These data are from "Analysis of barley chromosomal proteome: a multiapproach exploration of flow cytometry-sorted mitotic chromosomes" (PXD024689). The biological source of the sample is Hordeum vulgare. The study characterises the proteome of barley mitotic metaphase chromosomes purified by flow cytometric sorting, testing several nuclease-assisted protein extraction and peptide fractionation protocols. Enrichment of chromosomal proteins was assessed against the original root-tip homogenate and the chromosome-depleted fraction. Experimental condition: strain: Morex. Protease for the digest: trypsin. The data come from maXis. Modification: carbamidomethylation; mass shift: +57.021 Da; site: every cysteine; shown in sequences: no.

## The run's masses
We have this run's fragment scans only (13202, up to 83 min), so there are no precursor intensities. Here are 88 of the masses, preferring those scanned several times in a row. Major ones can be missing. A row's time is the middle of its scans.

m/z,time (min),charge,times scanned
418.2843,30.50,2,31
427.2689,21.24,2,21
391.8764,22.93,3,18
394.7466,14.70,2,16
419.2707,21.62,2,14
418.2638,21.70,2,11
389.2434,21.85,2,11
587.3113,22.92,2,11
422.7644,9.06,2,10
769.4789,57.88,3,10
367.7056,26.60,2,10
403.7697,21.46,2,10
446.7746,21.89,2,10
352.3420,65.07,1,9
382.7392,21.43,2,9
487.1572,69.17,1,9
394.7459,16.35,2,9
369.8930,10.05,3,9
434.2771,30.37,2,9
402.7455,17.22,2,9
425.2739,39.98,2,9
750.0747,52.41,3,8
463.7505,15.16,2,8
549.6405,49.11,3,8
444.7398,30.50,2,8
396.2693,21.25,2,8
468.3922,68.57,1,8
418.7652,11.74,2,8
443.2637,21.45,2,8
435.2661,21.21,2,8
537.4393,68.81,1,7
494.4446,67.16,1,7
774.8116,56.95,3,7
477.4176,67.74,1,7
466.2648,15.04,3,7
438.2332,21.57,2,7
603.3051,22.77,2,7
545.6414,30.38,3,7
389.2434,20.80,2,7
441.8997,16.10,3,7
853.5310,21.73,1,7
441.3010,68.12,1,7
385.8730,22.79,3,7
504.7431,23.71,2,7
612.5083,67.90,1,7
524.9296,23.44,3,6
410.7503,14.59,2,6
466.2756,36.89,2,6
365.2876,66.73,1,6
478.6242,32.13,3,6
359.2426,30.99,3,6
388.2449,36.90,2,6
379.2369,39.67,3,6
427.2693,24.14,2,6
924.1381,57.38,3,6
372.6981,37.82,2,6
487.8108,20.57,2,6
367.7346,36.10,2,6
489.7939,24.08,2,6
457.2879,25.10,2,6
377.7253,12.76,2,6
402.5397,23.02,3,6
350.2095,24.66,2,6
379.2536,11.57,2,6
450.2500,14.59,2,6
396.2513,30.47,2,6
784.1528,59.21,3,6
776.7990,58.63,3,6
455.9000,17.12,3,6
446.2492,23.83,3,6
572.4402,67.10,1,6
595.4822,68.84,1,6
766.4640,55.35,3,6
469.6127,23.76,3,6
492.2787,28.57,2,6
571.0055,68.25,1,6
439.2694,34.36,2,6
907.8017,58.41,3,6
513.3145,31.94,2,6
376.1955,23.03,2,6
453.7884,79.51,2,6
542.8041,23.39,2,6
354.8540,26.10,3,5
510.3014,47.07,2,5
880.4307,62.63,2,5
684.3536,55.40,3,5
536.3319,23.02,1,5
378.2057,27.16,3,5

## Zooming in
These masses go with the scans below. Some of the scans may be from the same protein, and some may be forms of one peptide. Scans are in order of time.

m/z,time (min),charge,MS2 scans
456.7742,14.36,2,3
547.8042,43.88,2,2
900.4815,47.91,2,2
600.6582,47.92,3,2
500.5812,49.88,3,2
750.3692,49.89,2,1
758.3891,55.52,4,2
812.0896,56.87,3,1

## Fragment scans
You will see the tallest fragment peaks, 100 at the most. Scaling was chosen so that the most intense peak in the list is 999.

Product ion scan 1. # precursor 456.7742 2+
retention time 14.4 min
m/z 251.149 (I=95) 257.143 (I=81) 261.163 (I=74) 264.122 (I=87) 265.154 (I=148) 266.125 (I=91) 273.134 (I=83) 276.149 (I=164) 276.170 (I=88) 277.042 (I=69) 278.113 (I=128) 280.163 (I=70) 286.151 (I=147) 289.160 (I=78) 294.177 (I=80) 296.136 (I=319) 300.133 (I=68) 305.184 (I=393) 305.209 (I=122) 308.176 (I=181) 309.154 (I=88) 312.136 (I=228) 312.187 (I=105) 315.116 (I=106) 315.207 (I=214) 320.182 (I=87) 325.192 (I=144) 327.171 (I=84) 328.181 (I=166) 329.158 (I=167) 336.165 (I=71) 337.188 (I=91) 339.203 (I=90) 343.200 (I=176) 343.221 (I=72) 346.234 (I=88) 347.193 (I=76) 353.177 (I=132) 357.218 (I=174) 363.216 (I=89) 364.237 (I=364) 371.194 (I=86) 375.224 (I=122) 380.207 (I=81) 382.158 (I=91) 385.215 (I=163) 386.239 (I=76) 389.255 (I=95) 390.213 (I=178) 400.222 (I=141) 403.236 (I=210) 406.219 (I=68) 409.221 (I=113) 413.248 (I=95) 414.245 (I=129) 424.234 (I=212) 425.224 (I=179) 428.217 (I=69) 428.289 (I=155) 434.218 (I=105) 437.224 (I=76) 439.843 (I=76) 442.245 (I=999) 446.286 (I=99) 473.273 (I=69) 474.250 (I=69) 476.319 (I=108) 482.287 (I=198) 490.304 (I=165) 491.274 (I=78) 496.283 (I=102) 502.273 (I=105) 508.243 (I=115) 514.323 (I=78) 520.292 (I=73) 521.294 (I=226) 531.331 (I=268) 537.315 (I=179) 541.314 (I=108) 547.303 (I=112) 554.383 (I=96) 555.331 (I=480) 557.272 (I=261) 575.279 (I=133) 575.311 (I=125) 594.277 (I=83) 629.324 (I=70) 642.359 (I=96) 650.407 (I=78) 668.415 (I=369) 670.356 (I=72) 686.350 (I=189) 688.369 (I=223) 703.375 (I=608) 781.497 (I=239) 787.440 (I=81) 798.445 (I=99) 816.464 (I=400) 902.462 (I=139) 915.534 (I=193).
Rank 1: MLILHGTK - firm
Identified fragments: 305.18 (y_3), 442.25 (y_4), 555.33 (y_5), 668.42 (y_6), 781.50 (y_7), 424.23 (y_4-H2O), 537.32 (y_5-H2O), 650.41 (y_6-H2O)

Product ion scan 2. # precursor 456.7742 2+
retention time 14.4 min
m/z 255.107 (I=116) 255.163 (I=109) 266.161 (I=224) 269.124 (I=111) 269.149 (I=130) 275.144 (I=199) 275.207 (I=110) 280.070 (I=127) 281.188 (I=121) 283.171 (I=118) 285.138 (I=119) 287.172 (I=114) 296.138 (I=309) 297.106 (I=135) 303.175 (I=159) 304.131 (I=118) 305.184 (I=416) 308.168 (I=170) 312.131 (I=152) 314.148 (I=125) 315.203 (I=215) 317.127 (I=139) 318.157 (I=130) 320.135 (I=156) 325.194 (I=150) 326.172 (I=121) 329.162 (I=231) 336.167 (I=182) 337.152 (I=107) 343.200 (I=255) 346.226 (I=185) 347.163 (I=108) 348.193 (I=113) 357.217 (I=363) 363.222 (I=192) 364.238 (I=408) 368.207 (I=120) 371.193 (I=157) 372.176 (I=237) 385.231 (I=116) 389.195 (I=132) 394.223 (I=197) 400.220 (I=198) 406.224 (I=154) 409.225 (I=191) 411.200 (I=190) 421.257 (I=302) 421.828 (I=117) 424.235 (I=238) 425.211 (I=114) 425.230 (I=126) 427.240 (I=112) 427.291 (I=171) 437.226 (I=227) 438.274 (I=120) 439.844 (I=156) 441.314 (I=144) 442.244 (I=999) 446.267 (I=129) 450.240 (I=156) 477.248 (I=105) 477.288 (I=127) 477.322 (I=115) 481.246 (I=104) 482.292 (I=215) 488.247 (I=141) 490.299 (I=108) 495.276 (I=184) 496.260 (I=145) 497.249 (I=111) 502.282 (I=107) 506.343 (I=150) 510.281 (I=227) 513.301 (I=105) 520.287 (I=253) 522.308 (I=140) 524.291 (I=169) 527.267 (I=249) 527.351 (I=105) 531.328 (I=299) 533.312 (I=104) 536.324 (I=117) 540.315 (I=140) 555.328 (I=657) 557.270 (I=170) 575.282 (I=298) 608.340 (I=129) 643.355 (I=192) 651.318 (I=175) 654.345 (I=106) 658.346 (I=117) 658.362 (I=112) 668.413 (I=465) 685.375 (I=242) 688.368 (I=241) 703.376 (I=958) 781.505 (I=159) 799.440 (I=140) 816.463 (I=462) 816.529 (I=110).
Same precursor as scan 1 and at about the same time. Shared peaks include that scan's y_3, y_4, y_5, y_6 and y_7.
Rank 1: MLILHGTK - firm
Identified fragments: 305.18 (y_3), 442.24 (y_4), 555.33 (y_5), 668.41 (y_6), 781.51 (y_7), 287.17 (y_3-H2O), 424.24 (y_4-H2O)

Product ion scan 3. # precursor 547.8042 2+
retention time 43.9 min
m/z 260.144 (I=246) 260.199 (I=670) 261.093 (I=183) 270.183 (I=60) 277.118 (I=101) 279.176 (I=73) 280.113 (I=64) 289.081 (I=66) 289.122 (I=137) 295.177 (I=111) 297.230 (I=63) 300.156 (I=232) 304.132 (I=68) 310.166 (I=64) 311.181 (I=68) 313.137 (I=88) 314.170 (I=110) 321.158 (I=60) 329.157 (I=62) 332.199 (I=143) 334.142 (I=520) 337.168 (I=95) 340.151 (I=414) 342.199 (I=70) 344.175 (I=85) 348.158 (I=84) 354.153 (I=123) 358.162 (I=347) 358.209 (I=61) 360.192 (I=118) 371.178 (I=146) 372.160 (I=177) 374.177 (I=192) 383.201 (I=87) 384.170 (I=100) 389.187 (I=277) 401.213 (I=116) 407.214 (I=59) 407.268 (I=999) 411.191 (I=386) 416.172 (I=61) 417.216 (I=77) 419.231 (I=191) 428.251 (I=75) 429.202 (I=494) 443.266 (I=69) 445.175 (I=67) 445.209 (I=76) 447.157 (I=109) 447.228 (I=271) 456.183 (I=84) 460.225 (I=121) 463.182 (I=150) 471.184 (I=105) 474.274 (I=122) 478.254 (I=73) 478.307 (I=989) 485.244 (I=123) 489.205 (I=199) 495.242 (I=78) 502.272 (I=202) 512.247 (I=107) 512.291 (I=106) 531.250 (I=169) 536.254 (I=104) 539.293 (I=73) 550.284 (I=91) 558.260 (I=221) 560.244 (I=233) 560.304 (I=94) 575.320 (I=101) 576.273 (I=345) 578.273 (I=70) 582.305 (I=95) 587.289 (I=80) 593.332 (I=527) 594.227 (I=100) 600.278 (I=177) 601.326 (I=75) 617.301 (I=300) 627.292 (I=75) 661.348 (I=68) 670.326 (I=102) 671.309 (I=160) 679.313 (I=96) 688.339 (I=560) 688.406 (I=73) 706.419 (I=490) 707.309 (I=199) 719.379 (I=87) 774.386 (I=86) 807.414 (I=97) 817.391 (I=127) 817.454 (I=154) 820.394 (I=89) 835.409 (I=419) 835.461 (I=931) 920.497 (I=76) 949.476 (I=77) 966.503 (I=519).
Rank 1: not identified

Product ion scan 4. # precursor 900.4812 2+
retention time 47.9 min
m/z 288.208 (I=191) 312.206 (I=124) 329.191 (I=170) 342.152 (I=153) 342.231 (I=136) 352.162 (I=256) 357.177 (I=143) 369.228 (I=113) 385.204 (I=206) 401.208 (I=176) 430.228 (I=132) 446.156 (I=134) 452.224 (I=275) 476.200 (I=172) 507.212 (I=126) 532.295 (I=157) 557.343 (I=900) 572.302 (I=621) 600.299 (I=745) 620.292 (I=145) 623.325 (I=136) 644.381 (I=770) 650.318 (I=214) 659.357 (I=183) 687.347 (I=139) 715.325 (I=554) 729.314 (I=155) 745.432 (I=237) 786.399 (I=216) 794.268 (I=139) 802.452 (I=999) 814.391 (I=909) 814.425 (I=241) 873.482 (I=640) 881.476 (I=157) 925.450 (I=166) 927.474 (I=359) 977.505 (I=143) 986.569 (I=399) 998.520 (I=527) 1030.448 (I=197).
Rank 1: LYWHDVLAGTSPTAIR - firm
Identified fragments: 288.21 (y_2), 557.34 (y_5), 644.38 (y_6), 745.43 (y_7), 802.45 (y_8), 873.48 (y_9), 986.57 (y_10), 600.30 (b_4), 715.33 (b_5), 814.39 (b_6), 927.47 (b_7), 998.52 (b_8), 572.30 (a_4), 786.40 (a_6), 352.16 (int(HDV)), 357.18 (int(SPTA))

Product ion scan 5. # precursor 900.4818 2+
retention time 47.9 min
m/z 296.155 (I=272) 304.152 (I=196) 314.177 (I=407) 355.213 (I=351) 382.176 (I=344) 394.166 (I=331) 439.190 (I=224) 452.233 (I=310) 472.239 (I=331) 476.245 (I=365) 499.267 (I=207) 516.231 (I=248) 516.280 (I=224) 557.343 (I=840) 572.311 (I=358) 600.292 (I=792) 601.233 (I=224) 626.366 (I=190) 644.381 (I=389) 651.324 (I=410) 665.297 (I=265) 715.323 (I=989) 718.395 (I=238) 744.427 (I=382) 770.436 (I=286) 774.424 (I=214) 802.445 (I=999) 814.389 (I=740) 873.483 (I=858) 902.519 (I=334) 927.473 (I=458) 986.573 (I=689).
The same precursor as scan 4 and at about the same time. The peaks in common include that scan's b_5, b_6, b_7, y_5, y_6, y_8, y_9 and y_10.
Rank 1: LYWHDVLAGTSPTAIR - good
Identified fragments: 557.34 (y_5), 644.38 (y_6), 802.45 (y_8), 873.48 (y_9), 986.57 (y_10), 600.29 (b_4), 715.32 (b_5), 814.39 (b_6), 927.47 (b_7), 626.37 (y_6-H2O)

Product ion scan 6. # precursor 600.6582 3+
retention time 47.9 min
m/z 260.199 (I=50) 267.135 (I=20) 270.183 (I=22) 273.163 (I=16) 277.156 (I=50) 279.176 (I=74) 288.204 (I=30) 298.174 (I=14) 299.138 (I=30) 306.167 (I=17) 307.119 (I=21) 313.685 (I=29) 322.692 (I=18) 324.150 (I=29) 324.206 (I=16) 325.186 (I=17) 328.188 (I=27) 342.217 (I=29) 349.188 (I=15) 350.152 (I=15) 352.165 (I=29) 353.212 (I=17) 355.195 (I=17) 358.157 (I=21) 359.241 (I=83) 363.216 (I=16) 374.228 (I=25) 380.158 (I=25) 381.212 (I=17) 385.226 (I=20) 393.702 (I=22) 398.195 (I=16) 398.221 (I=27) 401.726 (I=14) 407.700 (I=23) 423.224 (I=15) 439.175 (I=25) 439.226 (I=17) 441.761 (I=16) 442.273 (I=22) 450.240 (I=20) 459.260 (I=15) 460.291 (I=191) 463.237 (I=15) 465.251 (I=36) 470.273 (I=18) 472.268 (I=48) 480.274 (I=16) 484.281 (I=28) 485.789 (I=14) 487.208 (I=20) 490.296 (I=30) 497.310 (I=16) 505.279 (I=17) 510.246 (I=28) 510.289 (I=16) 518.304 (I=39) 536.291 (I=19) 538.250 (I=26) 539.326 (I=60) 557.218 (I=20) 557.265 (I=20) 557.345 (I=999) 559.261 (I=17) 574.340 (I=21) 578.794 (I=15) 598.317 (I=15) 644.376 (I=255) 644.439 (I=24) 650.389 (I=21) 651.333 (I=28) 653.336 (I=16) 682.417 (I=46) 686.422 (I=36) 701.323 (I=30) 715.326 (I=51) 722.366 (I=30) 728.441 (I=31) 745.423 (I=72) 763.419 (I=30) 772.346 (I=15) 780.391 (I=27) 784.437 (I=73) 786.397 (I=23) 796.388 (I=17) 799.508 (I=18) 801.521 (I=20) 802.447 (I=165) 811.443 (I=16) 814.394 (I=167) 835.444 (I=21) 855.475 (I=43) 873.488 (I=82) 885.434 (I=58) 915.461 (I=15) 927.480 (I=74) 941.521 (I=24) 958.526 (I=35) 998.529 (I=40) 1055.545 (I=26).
The same neutral mass as scan 5, in a different charge state and at about the same time. Shared peaks include that scan's b_5, b_6, b_7, y_5, y_6, y_8 and y_9.
Rank 1: LYWHDVLAGTSPTAIR - firm
Identified fragments: 288.20 (y_2), 359.24 (y_3), 460.29 (y_4), 557.35 (y_5), 279.18 (y_5^2), 644.38 (y_6), 322.69 (y_6^2), 745.42 (y_7), 802.45 (y_8), 401.73 (y_8^2), 873.49 (y_9), 277.16 (b_2), 463.24 (b_3), 715.33 (b_5), 814.39 (b_6), 407.70 (b_6^2), 927.48 (b_7), 1055.55 (b_9), 578.79 (b_10^2), 342.22 (y_3-NH3), 313.69 (y_6-H2O^2), 784.44 (y_8-H2O), 855.48 (y_9-H2O), 796.39 (b_6-H2O), 786.40 (a_6), 324.15 (int(WH)), 328.19 (int(DVL)), 350.15 (int(YW)), 352.17 (int(HDV)), 439.18 (int(WHD)), 465.25 (int(HDVL)), 487.21 (int(YWH))

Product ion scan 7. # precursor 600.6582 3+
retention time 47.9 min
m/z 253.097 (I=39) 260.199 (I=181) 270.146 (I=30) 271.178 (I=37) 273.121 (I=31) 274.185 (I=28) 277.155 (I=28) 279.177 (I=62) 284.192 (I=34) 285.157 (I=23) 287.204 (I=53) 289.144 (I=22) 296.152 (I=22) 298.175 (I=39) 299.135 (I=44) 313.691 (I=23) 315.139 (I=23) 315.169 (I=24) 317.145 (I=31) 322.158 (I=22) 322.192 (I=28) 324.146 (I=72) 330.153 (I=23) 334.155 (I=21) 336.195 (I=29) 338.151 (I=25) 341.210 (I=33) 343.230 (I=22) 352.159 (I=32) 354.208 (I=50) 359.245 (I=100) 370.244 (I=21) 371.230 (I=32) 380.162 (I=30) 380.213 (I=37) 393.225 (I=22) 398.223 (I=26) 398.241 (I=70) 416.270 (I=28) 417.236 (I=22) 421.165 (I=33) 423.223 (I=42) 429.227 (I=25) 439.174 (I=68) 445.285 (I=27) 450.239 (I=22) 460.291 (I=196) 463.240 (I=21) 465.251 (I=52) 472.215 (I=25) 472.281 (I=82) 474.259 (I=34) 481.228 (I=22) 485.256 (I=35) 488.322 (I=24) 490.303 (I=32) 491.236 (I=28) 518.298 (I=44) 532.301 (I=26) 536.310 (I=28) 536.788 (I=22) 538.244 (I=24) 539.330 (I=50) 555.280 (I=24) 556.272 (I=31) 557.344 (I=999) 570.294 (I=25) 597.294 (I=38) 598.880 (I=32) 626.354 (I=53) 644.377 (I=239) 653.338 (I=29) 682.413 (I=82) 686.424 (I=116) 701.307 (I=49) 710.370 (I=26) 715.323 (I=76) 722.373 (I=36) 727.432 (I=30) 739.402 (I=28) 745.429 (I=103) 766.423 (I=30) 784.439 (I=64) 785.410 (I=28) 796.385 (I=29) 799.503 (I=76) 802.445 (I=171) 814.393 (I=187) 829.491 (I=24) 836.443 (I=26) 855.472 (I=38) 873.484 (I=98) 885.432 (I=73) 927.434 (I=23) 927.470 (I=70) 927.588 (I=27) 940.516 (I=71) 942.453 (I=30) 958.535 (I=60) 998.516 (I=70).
Same precursor as scan 6 and at about the same time. The peaks in common include scan 6's y_3, y_4, y_5, y_5^2, y_6, y_7, y_8 and y_9.
Rank 1: LYWHDVLAGTSPTAIR - firm
Identified fragments: 359.25 (y_3), 460.29 (y_4), 557.34 (y_5), 279.18 (y_5^2), 644.38 (y_6), 745.43 (y_7), 802.45 (y_8), 873.48 (y_9), 277.16 (b_2), 463.24 (b_3), 715.32 (b_5), 814.39 (b_6), 927.47 (b_7), 998.52 (b_8), 271.18 (y_2-NH3), 539.33 (y_5-H2O), 313.69 (y_6-H2O^2), 784.44 (y_8-H2O), 785.41 (y_8-NH3), 855.47 (y_9-H2O), 796.39 (b_6-H2O), 253.10 (int(HD)), 270.15 (int(PTA)), 296.15 (int(WH-CO)), 317.15 (int(AGTS)), 324.15 (int(WH)), 439.17 (int(WHD)), 465.25 (int(HDVL)), 538.24 (int(WHDV))

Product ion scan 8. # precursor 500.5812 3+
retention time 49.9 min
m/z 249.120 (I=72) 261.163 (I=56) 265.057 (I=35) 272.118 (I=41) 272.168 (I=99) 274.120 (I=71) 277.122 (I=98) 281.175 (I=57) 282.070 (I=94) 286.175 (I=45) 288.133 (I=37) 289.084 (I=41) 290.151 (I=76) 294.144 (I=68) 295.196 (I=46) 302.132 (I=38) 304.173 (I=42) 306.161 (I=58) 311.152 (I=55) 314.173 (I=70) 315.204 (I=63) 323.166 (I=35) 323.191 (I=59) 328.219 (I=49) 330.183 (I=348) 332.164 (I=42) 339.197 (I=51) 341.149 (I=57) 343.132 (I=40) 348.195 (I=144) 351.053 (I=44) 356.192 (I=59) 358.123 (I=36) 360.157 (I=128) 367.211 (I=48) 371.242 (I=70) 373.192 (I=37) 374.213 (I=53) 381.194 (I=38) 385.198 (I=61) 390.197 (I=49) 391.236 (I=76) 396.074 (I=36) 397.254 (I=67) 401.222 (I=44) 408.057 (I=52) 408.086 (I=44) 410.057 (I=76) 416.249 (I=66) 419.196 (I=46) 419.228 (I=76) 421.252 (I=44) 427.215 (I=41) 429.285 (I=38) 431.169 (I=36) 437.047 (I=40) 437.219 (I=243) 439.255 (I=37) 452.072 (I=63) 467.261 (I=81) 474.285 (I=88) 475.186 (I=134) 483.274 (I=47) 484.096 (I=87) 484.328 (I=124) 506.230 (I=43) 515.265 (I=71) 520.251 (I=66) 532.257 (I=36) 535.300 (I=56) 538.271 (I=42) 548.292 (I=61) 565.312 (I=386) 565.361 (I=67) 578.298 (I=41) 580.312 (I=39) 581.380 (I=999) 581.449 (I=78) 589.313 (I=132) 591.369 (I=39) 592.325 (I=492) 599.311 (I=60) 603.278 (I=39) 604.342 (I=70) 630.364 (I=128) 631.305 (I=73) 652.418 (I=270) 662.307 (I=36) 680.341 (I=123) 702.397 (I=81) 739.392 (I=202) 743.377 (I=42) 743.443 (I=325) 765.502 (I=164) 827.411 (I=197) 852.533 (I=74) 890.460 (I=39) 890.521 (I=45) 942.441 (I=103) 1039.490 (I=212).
Rank 1: ALEFPDFDKFDR - firm
Identified fragments: 290.15 (y_2), 437.22 (y_3), 565.31 (y_4), 680.34 (y_5), 827.41 (y_6), 942.44 (y_7), 1039.49 (y_8), 520.25 (y_8^2), 314.17 (b_3), 532.26 (b_9^2), 548.29 (y_4-NH3), 332.16 (y_5-NH3^2), 286.18 (a_3)

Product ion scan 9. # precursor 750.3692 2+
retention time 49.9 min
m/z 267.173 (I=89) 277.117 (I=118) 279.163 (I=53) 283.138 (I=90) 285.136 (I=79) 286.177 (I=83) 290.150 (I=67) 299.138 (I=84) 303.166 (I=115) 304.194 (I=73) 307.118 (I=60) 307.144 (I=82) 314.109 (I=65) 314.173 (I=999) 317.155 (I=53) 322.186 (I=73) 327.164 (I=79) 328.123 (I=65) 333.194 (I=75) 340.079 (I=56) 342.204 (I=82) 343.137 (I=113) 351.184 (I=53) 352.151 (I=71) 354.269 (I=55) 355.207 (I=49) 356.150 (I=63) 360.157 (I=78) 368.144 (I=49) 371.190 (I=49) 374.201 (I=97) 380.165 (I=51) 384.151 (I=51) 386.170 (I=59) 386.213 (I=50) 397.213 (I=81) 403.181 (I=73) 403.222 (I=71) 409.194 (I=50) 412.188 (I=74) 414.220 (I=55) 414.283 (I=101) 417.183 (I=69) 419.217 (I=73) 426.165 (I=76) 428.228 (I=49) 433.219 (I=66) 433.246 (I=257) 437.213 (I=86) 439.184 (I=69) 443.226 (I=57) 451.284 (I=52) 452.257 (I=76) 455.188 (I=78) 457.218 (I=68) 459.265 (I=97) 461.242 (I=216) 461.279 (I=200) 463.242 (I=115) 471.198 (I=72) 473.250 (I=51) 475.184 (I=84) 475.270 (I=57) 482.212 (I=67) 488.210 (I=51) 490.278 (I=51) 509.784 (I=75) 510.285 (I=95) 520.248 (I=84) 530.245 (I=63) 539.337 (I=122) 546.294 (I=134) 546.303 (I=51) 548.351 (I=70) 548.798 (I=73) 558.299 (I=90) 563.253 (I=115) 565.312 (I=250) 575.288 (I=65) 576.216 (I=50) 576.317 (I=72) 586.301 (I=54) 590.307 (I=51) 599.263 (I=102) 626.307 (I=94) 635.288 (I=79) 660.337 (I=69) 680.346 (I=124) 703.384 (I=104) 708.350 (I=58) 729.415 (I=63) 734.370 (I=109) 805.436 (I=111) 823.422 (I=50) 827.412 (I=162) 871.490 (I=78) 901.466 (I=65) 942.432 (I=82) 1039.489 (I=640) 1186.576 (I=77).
The same neutral mass as scan 8, in a different charge state and at about the same time. Shared peaks include scan 8's y_2, y_3, y_4, y_5, y_6, y_7, y_8 and y_8^2.
Rank 1: ALEFPDFDKFDR - firm
Identified fragments: 290.15 (y_2), 437.21 (y_3), 565.31 (y_4), 680.35 (y_5), 827.41 (y_6), 942.43 (y_7), 1039.49 (y_8), 520.25 (y_8^2), 1186.58 (y_9), 314.17 (b_3), 461.24 (b_4), 558.30 (b_5), 443.23 (b_4-H2O), 286.18 (a_3), 433.25 (a_4), 360.16 (int(FPD)), 475.18 (int(PDFD))

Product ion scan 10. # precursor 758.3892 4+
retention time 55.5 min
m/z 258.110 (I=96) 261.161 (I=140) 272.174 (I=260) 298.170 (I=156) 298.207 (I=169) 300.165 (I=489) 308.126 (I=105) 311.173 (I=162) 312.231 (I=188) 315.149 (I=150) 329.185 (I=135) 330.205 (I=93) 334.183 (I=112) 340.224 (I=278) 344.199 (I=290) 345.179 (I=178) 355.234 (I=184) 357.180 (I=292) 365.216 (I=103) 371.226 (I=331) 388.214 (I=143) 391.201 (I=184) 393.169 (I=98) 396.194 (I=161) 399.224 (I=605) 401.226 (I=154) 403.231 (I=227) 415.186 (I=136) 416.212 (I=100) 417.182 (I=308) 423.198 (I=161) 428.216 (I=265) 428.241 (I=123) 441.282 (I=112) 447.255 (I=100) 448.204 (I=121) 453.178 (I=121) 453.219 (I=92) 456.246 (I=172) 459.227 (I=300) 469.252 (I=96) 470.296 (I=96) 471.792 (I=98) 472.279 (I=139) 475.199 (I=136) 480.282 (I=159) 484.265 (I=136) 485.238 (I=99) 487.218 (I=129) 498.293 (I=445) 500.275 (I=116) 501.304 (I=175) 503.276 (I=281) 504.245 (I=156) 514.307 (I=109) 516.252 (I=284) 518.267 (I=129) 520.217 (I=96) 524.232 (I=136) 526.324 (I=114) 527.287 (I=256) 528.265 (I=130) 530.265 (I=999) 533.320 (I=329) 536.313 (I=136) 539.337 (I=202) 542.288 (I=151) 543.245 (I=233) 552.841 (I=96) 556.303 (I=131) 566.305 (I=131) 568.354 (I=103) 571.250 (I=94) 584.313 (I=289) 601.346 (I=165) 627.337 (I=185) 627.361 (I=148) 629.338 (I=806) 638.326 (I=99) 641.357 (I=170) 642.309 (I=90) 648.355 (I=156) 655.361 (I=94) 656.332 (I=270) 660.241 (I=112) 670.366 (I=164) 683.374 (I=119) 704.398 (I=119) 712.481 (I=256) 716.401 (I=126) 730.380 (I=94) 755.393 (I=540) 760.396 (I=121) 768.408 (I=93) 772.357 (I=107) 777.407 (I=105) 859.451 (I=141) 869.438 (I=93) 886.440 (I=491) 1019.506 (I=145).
Rank 1: MVLDAVEQVGGIYLVTADHGNAEDMVKR - good
Identified fragments: 533.32 (y_4), 648.36 (y_5), 777.41 (y_6), 1019.51 (y_9), 448.20 (y_12^3), 344.20 (b_3), 459.23 (b_4), 530.27 (b_5), 629.34 (b_6), 886.44 (b_8), 416.21 (y_7-NH3^2), 357.18 (int(VEQ)), 391.20 (int(GGIY)), 399.22 (int(VLDA)), 415.19 (int(DAVE)), 428.22 (int(AVEQ)), 456.25 (int(VEQV))

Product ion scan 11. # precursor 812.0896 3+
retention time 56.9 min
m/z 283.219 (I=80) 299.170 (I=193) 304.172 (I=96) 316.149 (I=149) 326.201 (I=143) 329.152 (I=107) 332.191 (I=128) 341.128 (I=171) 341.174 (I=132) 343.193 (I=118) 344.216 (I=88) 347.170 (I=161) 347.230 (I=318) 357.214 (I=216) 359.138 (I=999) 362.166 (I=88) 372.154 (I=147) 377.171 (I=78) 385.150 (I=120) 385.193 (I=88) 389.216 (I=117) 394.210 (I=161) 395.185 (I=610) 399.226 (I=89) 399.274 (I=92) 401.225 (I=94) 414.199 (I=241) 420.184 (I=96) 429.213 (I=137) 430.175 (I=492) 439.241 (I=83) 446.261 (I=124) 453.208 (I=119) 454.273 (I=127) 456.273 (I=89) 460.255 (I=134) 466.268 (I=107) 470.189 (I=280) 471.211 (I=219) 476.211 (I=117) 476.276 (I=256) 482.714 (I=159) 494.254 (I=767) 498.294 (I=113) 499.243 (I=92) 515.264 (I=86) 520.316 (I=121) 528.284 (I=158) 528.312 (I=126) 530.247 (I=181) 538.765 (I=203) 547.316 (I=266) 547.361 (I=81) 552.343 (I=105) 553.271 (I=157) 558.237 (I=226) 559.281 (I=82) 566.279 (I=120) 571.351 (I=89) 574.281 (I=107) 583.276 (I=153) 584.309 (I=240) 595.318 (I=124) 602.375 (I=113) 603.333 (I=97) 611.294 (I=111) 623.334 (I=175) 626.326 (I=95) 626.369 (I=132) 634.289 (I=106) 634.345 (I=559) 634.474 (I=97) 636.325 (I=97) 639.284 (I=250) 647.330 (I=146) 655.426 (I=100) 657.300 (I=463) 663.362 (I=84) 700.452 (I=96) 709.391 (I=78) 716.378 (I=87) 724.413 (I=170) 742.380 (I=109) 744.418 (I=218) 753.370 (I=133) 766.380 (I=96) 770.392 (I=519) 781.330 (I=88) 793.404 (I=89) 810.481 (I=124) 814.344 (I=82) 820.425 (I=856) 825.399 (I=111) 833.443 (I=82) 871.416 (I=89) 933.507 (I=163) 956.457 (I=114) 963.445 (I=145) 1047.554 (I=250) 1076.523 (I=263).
Rank 1: GWDAQVLGEAPYKFQNALEAVK - good
Identified fragments: 446.26 (y_4), 744.42 (y_7), 359.14 (b_3), 430.18 (b_4), 558.24 (b_5), 657.30 (b_6), 770.39 (b_7), 956.46 (b_9), 341.13 (b_3-H2O), 639.28 (b_6-H2O), 753.37 (b_7-NH3), 399.23 (int(VLGE)), 414.20 (int(DAQV)), 439.24 (int(YKF))

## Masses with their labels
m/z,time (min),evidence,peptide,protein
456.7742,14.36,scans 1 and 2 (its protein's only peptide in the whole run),MLILHGTK,Ribosome production factor 2 homolog (A0A8I6XNC9) (rests on one peptide)
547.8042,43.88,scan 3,unassigned,-
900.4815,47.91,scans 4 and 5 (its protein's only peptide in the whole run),LYWHDVLAGTSPTAIR,Dirigent protein (F2D4J2) (rests on one peptide)
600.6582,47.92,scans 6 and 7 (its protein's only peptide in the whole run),LYWHDVLAGTSPTAIR,Dirigent protein (F2D4J2) (rests on one peptide)
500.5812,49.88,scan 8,ALEFPDFDKFDR,"phosphoglycerate mutase (2,3-diphosphoglycerate-independent) (M0WLI6)"
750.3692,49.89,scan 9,ALEFPDFDKFDR,"phosphoglycerate mutase (2,3-diphosphoglycerate-independent) (M0WLI6)"
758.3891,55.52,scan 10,MVLDAVEQVGGIYLVTADHGNAEDMVKR,"phosphoglycerate mutase (2,3-diphosphoglycerate-independent) (M0WLI6)"
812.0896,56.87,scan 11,GWDAQVLGEAPYKFQNALEAVK,"phosphoglycerate mutase (2,3-diphosphoglycerate-independent) (M0WLI6)"

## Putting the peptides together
- Scans 8, 9, 10 and 11: 3 peptides of phosphoglycerate mutase (2,3-diphosphoglycerate-independent) (LOC123444704, M0WLI6). These scans cover residues 222-243, 294-305 and 452-479 of its 557 residues.